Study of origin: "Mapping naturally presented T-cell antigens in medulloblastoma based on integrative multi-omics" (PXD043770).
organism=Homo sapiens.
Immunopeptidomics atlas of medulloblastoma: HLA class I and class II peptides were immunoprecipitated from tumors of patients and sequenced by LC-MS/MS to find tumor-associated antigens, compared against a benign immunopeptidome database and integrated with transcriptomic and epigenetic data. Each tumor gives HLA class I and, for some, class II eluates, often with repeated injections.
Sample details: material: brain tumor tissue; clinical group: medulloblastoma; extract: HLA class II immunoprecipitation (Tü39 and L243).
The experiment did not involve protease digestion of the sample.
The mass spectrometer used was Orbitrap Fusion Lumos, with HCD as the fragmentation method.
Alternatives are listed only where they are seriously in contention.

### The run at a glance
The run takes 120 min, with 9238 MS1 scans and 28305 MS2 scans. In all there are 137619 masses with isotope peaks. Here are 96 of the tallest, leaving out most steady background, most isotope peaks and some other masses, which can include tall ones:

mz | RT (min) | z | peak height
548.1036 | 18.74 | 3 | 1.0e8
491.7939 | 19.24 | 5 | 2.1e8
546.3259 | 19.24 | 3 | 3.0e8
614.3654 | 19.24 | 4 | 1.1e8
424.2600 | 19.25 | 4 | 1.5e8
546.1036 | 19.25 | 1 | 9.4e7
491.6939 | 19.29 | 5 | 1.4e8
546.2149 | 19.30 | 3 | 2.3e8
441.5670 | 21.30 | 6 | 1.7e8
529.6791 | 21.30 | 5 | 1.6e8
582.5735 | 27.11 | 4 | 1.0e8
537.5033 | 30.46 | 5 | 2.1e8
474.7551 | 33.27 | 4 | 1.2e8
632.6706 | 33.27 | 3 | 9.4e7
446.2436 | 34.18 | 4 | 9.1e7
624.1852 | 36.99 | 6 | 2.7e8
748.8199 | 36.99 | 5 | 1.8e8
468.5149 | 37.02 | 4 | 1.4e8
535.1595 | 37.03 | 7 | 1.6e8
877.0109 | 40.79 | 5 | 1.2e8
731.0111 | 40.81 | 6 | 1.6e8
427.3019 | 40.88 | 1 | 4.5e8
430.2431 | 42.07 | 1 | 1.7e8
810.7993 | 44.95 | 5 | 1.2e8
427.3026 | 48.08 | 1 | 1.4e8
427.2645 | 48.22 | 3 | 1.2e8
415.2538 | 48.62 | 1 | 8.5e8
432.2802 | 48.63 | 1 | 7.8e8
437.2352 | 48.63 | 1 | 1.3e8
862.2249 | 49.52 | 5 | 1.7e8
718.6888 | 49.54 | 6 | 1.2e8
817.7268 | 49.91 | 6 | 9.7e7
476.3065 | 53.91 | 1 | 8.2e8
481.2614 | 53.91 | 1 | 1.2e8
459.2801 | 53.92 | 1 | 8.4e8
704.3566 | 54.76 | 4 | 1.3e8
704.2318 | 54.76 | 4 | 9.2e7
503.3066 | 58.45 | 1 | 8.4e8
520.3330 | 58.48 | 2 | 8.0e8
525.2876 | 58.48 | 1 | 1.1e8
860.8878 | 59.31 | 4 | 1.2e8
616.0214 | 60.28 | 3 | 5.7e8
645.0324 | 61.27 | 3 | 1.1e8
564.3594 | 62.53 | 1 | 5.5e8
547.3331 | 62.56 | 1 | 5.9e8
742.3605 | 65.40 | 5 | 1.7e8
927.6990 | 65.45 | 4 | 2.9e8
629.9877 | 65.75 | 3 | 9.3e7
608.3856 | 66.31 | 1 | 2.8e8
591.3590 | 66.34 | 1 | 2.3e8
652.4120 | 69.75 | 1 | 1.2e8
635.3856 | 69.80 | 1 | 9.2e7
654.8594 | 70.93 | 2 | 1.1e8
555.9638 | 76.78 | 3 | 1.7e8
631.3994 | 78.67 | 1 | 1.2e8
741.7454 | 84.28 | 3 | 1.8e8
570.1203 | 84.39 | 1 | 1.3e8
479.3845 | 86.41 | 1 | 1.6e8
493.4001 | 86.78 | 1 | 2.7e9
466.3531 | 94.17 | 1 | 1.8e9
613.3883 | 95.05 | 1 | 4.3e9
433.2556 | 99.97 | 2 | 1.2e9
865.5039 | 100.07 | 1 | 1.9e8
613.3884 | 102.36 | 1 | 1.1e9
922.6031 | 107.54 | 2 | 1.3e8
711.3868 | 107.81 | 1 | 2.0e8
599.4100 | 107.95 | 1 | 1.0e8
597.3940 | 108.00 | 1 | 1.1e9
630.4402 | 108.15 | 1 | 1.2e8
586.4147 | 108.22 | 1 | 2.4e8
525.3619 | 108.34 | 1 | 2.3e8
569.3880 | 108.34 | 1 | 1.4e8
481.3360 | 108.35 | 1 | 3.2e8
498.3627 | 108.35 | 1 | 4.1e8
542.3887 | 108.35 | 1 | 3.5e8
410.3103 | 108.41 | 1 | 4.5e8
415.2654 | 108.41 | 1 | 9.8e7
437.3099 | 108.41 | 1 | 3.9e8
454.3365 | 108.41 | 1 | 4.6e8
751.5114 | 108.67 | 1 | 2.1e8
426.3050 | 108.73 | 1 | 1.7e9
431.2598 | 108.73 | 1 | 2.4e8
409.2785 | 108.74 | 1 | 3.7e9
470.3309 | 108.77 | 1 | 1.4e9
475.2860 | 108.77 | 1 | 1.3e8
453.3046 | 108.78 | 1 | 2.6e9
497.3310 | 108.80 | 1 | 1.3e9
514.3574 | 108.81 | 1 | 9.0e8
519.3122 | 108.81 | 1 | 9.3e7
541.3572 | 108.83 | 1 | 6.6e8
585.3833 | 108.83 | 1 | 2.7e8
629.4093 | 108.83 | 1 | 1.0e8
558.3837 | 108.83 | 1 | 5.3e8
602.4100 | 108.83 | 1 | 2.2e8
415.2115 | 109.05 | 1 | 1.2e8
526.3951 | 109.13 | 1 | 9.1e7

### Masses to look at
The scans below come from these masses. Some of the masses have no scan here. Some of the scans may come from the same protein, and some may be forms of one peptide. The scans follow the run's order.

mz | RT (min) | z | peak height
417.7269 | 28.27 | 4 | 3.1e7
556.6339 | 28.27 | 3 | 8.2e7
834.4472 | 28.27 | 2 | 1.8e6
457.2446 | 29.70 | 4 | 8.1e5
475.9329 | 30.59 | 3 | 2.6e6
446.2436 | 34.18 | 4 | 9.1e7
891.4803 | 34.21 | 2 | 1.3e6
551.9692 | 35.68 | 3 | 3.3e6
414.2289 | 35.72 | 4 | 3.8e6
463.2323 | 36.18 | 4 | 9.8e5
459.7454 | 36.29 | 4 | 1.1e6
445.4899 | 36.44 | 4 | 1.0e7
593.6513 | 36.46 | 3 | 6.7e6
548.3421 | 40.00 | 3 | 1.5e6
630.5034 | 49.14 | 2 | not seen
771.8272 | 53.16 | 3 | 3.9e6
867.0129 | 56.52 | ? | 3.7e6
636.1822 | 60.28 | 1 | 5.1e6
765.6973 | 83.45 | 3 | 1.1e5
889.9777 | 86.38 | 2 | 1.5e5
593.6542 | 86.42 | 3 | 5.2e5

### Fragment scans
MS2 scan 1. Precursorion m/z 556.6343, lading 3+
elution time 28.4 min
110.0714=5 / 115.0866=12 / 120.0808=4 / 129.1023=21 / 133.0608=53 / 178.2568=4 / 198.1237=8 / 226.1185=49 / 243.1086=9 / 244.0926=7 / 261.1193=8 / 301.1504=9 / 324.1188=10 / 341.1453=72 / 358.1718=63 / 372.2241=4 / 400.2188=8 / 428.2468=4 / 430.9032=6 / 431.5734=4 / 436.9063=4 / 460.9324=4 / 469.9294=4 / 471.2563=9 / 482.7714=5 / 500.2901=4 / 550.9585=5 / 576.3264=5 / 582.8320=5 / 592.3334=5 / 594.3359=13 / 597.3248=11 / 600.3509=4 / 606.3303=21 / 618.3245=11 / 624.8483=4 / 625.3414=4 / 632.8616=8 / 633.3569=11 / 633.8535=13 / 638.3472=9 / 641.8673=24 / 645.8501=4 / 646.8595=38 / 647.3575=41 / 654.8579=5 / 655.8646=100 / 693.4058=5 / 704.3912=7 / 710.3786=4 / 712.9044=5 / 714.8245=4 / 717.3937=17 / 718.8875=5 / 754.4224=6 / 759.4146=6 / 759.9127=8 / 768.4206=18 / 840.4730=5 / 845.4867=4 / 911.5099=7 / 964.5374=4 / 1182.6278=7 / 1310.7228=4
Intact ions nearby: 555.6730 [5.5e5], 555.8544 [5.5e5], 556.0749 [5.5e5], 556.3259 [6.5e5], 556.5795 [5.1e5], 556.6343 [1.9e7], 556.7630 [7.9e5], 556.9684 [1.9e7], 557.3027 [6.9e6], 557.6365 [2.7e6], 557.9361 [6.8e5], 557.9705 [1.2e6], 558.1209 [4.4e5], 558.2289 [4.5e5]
Likeliest peptide: KGDVAFVKHQTVPQN (prob. 99%)
Protein: Serotransferrin (TF, P02787)
Identified fragments:
110.07	immonium H
120.08	immonium F
133.06	y1
198.12	internal PQ-CO
226.12	internal PQ
243.11	y2-H2O
244.09	y2-NH3
261.12	y2
301.15	b3
341.15	y3-NH3
358.17	y3
372.22	a4
400.22	b4
471.26	b5
482.77	b9-H2O(2+)
550.96	parent-NH3(3+)
597.32	b11-H2O(2+)
606.33	b11(2+)
618.32	b6
646.86	b12-H2O(2+)
647.36	b12-NH3(2+)
655.86	b12(2+)
704.39	b13(2+)
717.39	b7
759.41	b14-H2O(2+)
759.91	b14-NH3(2+)
768.42	b14(2+)
845.49	b8
964.54	b9-H2O
1310.72	b12

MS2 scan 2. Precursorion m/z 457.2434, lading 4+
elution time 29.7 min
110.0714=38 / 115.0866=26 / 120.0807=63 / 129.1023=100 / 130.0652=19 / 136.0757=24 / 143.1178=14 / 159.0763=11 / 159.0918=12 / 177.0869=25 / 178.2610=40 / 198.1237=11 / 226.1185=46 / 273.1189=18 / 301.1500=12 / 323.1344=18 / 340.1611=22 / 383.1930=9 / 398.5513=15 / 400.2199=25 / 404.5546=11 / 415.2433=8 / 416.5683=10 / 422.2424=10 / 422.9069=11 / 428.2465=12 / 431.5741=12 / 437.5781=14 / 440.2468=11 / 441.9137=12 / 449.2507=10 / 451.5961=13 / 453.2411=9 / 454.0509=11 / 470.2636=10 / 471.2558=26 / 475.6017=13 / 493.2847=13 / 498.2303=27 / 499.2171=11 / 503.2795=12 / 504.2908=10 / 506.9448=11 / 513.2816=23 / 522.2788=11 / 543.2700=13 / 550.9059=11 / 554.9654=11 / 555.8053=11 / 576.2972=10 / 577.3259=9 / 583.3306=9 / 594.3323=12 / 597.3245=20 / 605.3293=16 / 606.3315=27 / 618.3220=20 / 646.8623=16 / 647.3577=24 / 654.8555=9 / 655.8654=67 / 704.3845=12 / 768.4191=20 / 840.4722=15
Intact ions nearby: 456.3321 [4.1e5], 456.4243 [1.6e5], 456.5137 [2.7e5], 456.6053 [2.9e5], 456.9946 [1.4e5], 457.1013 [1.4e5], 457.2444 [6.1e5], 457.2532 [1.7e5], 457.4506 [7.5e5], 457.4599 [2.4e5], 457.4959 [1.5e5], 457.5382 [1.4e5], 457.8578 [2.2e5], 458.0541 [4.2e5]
Relative to scan 1, the neutral mass is about 158.06 Da heavier. Recurring here: scan 1's b3, b4, b5, b6, b11(2+), b12(2+), b13(2+) and b14(2+).
Likeliest peptide: KGDVAFVKHQTVPQNTG (prob. 99%)
Protein: Serotransferrin (TF, P02787)
Identified fragments:
110.07	immonium H
120.08	immonium F
159.08	y2-H2O
177.09	y2
198.12	internal PQ-CO
226.12	internal PQ
273.12	y3-H2O
301.15	b3
340.16	internal PQN
383.19	b4-NH3
400.22	b4
404.55	b11(3+)
437.58	b12(3+)
453.24	b5-H2O
471.26	b5
493.28	internal VKHQ
498.23	y5-H2O
499.22	y5-NH3
555.81	b10(2+)
597.32	b11-H2O(2+)
606.33	b11(2+)
618.32	b6
646.86	b12-H2O(2+)
655.87	b12(2+)
704.38	b13(2+)
768.42	b14(2+)

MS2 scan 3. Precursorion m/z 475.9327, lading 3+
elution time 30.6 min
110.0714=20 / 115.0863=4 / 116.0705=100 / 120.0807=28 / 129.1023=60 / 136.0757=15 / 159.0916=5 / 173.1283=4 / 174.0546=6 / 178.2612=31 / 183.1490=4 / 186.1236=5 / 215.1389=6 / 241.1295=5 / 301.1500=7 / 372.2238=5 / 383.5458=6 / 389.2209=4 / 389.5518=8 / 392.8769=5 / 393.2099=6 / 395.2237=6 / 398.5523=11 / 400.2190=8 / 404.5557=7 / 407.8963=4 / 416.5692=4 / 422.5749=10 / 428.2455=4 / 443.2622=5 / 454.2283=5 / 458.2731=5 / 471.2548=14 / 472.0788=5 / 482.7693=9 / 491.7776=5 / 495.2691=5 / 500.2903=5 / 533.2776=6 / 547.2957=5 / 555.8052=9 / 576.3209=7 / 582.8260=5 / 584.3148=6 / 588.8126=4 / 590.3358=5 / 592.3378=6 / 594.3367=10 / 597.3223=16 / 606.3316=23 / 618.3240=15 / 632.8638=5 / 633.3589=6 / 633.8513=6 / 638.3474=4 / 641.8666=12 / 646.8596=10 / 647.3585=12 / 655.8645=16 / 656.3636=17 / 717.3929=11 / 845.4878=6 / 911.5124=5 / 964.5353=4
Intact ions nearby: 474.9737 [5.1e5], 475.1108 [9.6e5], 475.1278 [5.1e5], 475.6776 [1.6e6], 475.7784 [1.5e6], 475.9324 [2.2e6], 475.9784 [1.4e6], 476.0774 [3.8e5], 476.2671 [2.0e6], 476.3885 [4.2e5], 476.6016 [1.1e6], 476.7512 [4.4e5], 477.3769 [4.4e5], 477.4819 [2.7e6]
Against scan 1, this peptide measures about 242.10 Da lighter. Shared peaks include scan 1's b3, b4, b5, b6, b7, b8, b11(2+) and b12(2+). Shifted by that mass: scan 1's y3 to 116.07 (y1 here).
Likeliest peptide: KGDVAFVKHQTVP (prob. 99%)
Protein: Serotransferrin (TF, P02787)
Identified fragments:
110.07	immonium H
116.07	y1
120.08	immonium F
186.12	b2
215.14	y2
301.15	b3
372.22	a4
400.22	b4
443.26	a5
454.23	b5-NH3
471.25	b5
482.77	b9-H2O(2+)
491.78	b9(2+)
495.27	internal KHQT
547.30	b10-NH3(2+)
555.81	b10(2+)
597.32	b11-H2O(2+)
606.33	b11(2+)
618.32	b6
646.86	b12-H2O(2+)
647.36	b12-H2O(2+) M+1
655.86	b12(2+)
656.36	b12(2+) M+1
717.39	b7
845.49	b8
964.54	b9-H2O

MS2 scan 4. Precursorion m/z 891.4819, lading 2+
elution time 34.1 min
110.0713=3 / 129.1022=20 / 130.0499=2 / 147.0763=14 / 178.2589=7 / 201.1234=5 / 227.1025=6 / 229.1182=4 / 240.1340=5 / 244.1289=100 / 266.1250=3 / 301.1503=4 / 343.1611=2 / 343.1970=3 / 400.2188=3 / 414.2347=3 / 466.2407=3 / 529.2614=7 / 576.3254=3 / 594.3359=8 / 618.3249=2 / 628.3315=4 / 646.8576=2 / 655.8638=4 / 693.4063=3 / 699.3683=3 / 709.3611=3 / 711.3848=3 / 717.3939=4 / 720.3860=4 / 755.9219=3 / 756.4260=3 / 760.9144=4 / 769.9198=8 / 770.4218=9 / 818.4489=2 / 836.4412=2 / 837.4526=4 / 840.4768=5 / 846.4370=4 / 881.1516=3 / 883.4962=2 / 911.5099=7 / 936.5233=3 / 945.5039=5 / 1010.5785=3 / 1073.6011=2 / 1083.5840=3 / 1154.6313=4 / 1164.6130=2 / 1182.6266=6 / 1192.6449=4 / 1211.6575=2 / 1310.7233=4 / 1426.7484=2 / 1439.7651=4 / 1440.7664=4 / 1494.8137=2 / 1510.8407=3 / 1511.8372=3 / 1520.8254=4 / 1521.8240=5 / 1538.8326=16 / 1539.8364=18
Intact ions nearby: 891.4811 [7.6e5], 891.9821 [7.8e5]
Likeliest peptide: VEKGDVAFVKHQTVPQ (prob. 99%)
Protein: Serotransferrin (TF, P02787)
Identified fragments:
110.07	immonium H
130.05	y1-NH3
147.08	y1
201.12	a2
227.10	y2-NH3
229.12	b2
244.13	y2
266.13	internal HQ
301.15	internal KGD
343.16	internal GDVA
343.20	y3
400.22	internal KGDV
414.23	b4
466.24	internal HQTV
529.26	b5
628.33	b6
699.37	b7
709.36	y6
711.38	b13-H2O(2+)
720.39	b13(2+)
760.91	b14-H2O(2+)
769.92	b14(2+)
770.42	b14(2+) M+1
818.45	b15(2+)
837.45	y7
846.44	b8
936.52	y8
945.50	b9
1073.60	b10
1154.63	y10
1192.64	b11-H2O
1439.77	b13
1440.77	b13 M+1
1510.84	a14
1511.84	a14 M+1
1520.83	b14-H2O
1521.82	b14-H2O M+1
1538.83	b14
1539.84	b14 M+1

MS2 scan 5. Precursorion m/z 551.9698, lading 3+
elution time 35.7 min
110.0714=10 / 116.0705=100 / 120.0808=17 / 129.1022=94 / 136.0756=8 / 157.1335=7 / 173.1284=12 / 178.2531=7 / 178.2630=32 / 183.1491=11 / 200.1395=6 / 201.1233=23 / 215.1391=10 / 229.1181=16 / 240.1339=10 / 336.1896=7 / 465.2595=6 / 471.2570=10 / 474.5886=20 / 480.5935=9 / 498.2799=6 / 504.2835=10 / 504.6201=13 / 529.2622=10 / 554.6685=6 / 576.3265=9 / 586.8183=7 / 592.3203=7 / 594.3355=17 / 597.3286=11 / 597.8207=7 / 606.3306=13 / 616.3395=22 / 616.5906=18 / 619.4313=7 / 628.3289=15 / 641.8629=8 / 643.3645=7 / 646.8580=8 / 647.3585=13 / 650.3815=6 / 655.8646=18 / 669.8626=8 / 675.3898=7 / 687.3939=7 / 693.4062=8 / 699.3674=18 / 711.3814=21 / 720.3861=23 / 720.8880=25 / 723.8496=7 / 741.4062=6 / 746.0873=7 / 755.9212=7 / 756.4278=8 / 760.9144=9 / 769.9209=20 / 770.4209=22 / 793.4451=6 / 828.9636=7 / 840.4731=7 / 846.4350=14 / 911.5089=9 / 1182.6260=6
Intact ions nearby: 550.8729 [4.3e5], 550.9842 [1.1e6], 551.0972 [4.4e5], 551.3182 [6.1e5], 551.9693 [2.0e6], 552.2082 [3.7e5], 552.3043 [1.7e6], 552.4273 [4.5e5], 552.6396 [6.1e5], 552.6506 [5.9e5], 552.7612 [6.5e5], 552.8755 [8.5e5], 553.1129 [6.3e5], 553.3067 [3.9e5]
Against scan 4, the neutral mass is about 128.06 Da lighter. The peaks in common include that scan's b2, b5, b6, b7, b8, b13(2+) and b14(2+). Moved by the same mass: that scan's y2 to 116.07 (y1 here), y3 to 215.14 (y2 here).
Likeliest peptide: VEKGDVAFVKHQTVP (prob. 99%)
Protein: Serotransferrin (TF, P02787)
Identified fragments:
110.07	immonium H
116.07	y1
120.08	immonium F
201.12	a2
215.14	y2
229.12	b2
529.26	b5
628.33	b6
669.86	b12(2+)
699.37	b7
711.38	b13-H2O(2+)
720.39	b13(2+)
720.89	b13(2+) M+1
760.91	b14-H2O(2+)
769.92	b14(2+)
770.42	b14(2+) M+1
846.44	b8

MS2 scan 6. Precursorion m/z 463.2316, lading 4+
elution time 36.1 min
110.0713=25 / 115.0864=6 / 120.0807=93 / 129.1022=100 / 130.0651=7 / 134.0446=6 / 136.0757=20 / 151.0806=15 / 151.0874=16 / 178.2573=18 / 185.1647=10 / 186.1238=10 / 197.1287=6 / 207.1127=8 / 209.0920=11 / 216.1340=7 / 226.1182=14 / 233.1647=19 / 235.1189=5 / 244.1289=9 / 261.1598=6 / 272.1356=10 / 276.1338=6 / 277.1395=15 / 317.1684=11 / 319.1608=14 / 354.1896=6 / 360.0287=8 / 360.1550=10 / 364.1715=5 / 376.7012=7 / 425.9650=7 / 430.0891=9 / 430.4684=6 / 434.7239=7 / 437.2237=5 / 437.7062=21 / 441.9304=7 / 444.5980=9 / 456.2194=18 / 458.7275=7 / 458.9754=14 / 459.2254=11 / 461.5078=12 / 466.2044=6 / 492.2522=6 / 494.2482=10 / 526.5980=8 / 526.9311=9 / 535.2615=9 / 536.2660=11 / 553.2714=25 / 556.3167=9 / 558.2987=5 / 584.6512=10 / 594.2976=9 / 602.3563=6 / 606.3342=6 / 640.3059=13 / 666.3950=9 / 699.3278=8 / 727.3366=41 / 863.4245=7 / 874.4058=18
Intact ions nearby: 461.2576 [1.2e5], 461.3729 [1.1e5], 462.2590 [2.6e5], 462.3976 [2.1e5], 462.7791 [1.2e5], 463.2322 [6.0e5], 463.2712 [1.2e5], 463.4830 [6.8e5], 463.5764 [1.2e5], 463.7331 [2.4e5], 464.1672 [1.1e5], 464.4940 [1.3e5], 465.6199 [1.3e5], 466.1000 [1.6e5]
Likeliest peptide: DKSKEFQLFSSPHGKD (prob. 98%)
Protein: Serotransferrin (TF, P02787)
Identified fragments:
110.07	immonium H
120.08	immonium F
134.04	y1
151.08	y3-H2O(2+)
186.12	internal GK
216.13	a2
226.12	b2-H2O
233.16	internal LF-CO
235.12	internal PH
244.13	b2
261.16	internal LF
276.13	internal FQ
277.14	y5(2+)
319.16	y3
364.17	y7(2+)
437.71	y8(2+)
456.22	y4
458.73	parent-H2O(4+)
458.98	parent-NH3(4+)
459.23	parent-NH3(4+) M+1
494.25	y9(2+)
535.26	y5-H2O
536.27	y14(3+)
553.27	y5
640.31	y6
727.34	y7
863.42	b7
874.41	y8

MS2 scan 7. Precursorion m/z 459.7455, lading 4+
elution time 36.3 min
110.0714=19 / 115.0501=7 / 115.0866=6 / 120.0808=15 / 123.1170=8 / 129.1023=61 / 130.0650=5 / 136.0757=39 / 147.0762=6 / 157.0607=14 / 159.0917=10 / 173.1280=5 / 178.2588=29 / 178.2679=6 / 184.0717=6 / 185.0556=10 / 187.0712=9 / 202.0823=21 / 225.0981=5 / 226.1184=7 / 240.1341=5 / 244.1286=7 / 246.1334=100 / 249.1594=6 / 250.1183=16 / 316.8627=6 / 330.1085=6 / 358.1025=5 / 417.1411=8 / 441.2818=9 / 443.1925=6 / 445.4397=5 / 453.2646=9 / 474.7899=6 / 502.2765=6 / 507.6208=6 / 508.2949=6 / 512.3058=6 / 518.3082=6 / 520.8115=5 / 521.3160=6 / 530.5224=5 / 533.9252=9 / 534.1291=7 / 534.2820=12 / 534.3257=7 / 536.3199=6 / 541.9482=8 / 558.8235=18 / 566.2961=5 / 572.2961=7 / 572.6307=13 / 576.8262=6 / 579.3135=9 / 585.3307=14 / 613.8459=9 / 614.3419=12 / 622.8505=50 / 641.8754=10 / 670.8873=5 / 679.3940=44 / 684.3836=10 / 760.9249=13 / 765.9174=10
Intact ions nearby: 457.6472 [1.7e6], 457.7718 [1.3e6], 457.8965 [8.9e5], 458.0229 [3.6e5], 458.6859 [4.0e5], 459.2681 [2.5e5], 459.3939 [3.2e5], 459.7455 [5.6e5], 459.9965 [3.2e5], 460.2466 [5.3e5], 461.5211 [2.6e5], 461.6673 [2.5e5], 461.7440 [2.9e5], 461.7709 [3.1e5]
Likeliest peptide: SNNYLQIRGIKKTDEG (prob. 90%)
Protein: Neural cell adhesion molecule 1 (NCAM1, P13591)
Identified fragments:
136.08	immonium Y
184.07	b2-H2O
185.06	b2-NH3
187.07	y2-H2O
202.08	b2
453.26	y12(3+)
502.28	y9(2+)
507.62	y13(3+)
558.82	y10(2+)
613.85	y11-H2O(2+)
614.34	y11-NH3(2+)
622.85	y11(2+)
679.39	y12(2+)
760.92	y13(2+)

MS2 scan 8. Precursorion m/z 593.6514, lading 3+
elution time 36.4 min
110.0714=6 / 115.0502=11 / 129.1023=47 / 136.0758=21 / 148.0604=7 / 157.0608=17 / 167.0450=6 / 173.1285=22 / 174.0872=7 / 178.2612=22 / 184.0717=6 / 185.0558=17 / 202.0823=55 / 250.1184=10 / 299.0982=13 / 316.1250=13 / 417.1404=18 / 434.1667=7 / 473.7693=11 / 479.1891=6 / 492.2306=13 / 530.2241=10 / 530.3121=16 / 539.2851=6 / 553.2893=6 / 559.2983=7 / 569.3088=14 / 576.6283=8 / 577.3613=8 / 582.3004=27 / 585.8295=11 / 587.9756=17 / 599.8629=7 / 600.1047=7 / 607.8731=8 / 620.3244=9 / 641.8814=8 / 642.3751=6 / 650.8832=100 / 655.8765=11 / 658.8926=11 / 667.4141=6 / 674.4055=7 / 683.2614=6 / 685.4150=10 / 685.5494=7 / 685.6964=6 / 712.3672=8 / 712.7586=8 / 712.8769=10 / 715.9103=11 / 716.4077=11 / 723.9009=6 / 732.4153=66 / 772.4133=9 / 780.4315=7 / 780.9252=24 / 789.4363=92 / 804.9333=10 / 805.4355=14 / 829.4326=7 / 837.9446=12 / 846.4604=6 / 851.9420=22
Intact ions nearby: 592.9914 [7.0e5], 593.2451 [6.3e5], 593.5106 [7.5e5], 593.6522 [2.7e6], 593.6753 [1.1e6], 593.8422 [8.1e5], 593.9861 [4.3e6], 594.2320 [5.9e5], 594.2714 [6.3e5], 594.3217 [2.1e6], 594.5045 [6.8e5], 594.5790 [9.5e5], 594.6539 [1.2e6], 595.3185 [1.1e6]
Relative to scan 7, this peptide measures about 57.02 Da lighter. Shared peaks include scan 7's b2. Shifted by that mass, divided by the ion's charge: scan 7's y9(2+) to 473.77 (y8(2+) here), y10(2+) to 530.31 (y9(2+) here), y12(2+) to 650.88 (y11(2+) here), y13(2+) to 732.42 (y12(2+) here).
Likeliest peptide: SNNYLQIRGIKKTDE (prob. 99%)
Protein: Neural cell adhesion molecule 1 (NCAM1, P13591)
Identified fragments:
136.08	immonium Y
148.06	y1
174.09	a2
184.07	b2-H2O
185.06	b2-NH3
202.08	b2
299.10	b3-NH3
316.13	b3
473.77	y8(2+)
479.19	b4
492.23	y4
530.31	y9(2+)
585.83	y10-NH3(2+)
587.98	parent-NH3(3+)
620.32	y5
641.88	y11-H2O(2+)
642.38	y11-NH3(2+)
650.88	y11(2+)
723.90	y12-NH3(2+)
732.42	y12(2+)
772.41	y7-H2O
780.43	y13-H2O(2+)
780.93	y13-NH3(2+)
789.44	y13(2+)
837.94	y14-NH3(2+)
846.46	y14(2+)

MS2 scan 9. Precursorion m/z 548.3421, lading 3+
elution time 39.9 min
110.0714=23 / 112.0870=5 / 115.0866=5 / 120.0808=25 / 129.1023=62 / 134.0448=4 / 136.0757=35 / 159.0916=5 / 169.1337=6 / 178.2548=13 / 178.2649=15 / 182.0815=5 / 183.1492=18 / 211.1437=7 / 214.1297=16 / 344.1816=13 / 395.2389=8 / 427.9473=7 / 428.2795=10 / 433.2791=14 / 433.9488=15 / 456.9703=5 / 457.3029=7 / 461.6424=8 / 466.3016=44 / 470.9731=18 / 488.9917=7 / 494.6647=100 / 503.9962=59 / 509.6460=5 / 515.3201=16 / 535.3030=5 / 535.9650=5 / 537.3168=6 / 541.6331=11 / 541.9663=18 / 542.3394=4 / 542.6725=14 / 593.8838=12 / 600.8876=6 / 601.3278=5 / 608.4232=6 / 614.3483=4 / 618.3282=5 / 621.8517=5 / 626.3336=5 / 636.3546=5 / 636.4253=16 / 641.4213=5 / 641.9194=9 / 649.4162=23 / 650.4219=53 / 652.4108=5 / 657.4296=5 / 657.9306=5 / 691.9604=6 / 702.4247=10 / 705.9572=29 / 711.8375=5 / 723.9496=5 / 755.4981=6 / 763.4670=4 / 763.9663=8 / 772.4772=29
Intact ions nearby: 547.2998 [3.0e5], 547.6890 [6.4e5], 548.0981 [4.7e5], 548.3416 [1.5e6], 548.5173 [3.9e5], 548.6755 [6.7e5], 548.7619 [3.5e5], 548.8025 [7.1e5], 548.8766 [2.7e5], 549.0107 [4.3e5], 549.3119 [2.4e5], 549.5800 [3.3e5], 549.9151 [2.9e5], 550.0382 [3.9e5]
Likeliest peptide: VPSRVIHIRKLPID (prob. 99%)
Protein: Polypyrimidine tract-binding protein 1 (PTBP1, P26599)
Identified fragments:
110.07	immonium H
112.09	immonium R-NH3
134.04	y1
169.13	a2
344.18	y3
395.24	b7(2+)
515.32	y13(3+)
542.34	parent-H2O(3+)
542.67	parent-NH3(3+)
593.88	b10(2+)
641.42	b11-H2O(2+)
641.92	b11-NH3(2+)
650.42	b11(2+)
652.41	b6
723.95	y12(2+)
755.50	b13(2+)
763.47	y13-H2O(2+)
763.97	y13-NH3(2+)
772.48	y13(2+)

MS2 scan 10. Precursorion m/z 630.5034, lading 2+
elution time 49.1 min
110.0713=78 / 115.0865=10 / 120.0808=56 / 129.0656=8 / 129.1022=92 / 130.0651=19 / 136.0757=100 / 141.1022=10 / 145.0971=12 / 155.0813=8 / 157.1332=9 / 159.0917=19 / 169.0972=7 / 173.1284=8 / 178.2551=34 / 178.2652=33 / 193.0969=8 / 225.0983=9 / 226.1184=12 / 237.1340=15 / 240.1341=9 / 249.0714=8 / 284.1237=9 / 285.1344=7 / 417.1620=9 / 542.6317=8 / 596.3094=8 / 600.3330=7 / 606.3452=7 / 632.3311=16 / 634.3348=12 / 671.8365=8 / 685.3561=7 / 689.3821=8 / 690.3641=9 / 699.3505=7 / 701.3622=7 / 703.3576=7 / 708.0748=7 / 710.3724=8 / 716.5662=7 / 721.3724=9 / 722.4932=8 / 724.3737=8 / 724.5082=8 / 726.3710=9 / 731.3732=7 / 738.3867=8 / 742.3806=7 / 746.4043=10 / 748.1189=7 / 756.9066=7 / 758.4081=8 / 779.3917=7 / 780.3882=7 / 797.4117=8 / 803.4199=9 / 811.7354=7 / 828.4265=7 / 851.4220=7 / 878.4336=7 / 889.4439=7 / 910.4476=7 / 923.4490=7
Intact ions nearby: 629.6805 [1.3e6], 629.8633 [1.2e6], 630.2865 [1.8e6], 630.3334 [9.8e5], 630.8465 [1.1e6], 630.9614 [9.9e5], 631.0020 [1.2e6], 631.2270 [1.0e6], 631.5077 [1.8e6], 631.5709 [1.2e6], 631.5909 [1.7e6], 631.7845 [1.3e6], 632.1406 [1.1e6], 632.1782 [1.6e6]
Likeliest peptide: no peptide assigned

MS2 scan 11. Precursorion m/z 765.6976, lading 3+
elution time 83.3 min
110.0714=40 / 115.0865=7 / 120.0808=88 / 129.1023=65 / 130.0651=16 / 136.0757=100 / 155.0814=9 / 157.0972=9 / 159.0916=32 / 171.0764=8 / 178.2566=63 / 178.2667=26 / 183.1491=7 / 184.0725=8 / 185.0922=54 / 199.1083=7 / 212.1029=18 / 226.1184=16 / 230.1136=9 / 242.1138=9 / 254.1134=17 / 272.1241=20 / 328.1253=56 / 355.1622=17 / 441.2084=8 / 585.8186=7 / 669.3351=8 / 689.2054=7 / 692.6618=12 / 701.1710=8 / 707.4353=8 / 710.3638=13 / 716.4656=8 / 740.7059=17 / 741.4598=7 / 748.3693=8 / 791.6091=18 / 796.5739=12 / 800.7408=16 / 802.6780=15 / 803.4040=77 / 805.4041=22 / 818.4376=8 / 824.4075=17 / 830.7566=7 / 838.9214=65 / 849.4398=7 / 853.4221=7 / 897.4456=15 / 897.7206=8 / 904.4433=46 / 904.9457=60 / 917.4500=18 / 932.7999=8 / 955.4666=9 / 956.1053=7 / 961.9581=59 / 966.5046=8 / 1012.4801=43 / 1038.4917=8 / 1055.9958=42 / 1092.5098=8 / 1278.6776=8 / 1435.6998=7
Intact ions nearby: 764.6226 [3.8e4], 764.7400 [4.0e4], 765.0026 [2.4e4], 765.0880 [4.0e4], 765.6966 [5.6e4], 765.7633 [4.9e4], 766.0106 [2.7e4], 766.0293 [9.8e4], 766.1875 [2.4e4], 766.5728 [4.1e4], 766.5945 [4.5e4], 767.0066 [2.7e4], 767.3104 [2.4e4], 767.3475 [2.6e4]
Likeliest peptide: (ac)-AASTDMAGLEESFRKFAIHGD (prob. 90%)
Protein: Tubulin polymerization-promoting protein family member 3 (TPPP3, Q9BW30)
Identified fragments:
110.07	immonium H
120.08	immonium F
157.10	a2
185.09	b2
212.10	y4-H2O(2+)
254.11	b3-H2O
272.12	b3
328.13	y3
355.16	b4-H2O
441.21	y4
803.40	y14(2+)
838.92	y15(2+)
904.44	y16(2+)
904.95	y16(2+) M+1
961.96	y17(2+)
1012.48	y18(2+)
1056.00	y19(2+)
1435.70	y12

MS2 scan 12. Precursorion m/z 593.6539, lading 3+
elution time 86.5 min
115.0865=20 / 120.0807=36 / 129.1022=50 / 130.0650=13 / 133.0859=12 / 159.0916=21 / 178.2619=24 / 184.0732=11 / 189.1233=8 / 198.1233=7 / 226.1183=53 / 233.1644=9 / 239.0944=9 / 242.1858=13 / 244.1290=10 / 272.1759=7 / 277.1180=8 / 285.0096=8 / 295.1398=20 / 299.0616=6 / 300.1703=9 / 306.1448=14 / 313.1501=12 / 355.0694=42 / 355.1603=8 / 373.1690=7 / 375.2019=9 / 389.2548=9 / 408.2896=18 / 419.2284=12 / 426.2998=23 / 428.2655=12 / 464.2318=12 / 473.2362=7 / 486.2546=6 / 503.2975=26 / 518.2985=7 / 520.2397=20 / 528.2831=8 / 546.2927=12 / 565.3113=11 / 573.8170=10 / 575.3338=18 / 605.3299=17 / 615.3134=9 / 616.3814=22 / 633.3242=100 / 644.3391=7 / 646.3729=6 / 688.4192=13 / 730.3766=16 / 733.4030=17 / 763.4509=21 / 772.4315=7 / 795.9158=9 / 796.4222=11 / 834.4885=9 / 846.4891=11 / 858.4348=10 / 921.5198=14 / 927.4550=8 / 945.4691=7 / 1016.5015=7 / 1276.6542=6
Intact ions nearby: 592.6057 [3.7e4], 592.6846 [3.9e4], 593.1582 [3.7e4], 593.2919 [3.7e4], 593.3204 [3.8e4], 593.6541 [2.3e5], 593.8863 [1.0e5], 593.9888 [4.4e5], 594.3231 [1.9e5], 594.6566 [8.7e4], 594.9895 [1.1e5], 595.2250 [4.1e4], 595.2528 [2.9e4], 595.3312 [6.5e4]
Likeliest peptide: DKEFLPQSAFLKWLG (prob. 99%)
Protein: Lysosomal acid lipase/cholesteryl ester hydrolase (LIPA, P38571)
Identified fragments:
120.08	immonium F
159.09	immonium W
189.12	y2
226.12	b2-H2O
242.19	internal LK
244.13	b2
272.18	internal WL-CO
277.12	internal EF
295.14	internal PQS-H2O
300.17	internal WL
306.14	internal SAF
313.15	internal PQS
355.16	b3-H2O
373.17	b3
375.20	y3
389.25	internal FLK
419.23	internal SAFL
428.27	internal LKW
464.23	b8-H2O(2+)
473.24	b8(2+)
503.30	y4
518.30	internal KEFL
520.24	b4
565.31	y10-NH3(2+)
573.82	y10(2+)
575.33	internal FLKW
605.33	a5
615.31	b5-H2O
616.38	y5
633.32	b5
644.34	internal PQSAFL
730.38	b6
763.45	y6
795.92	b13(2+)
796.42	b13(2+) M+1
834.49	y7
858.43	b7
921.52	y8
927.46	b8-H2O
945.47	b8
1016.50	b9
1276.65	b11

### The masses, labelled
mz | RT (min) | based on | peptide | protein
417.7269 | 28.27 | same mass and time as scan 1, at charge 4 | KGDVAFVKHQTVPQN | TF
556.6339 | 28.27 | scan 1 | KGDVAFVKHQTVPQN | TF
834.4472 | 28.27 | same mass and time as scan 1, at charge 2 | KGDVAFVKHQTVPQN | TF
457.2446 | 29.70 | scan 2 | KGDVAFVKHQTVPQNTG | TF
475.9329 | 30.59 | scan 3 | KGDVAFVKHQTVP | TF
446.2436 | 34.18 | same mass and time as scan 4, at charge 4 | VEKGDVAFVKHQTVPQ | TF
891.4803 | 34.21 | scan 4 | VEKGDVAFVKHQTVPQ | TF
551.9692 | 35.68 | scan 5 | VEKGDVAFVKHQTVP | TF
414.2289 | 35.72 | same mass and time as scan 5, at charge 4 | VEKGDVAFVKHQTVP | TF
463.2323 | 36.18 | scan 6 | DKSKEFQLFSSPHGKD | TF
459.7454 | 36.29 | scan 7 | SNNYLQIRGIKKTDEG | NCAM1
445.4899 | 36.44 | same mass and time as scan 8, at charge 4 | SNNYLQIRGIKKTDE | NCAM1
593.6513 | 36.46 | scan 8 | SNNYLQIRGIKKTDE | NCAM1
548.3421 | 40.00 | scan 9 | VPSRVIHIRKLPID | PTBP1
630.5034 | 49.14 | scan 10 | unknown | -
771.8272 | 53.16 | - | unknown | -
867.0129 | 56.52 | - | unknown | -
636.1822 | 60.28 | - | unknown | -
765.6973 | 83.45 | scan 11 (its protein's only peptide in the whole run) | (ac)-AASTDMAGLEESFRKFAIHGD | TPPP3 (rests on one peptide)
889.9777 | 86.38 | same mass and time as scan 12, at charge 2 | DKEFLPQSAFLKWLG | LIPA
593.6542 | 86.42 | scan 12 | DKEFLPQSAFLKWLG | LIPA

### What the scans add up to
- Scans 1, 2, 3, 4, 5 and 6: 6 peptides of Serotransferrin (TF, P02787). These scans cover residues 296-311 and 544-562 of its 698 residues.
- Scans 7 and 8: 2 peptides of Neural cell adhesion molecule 1 (NCAM1, P13591). These scans cover residues 170-185 of its 858 residues.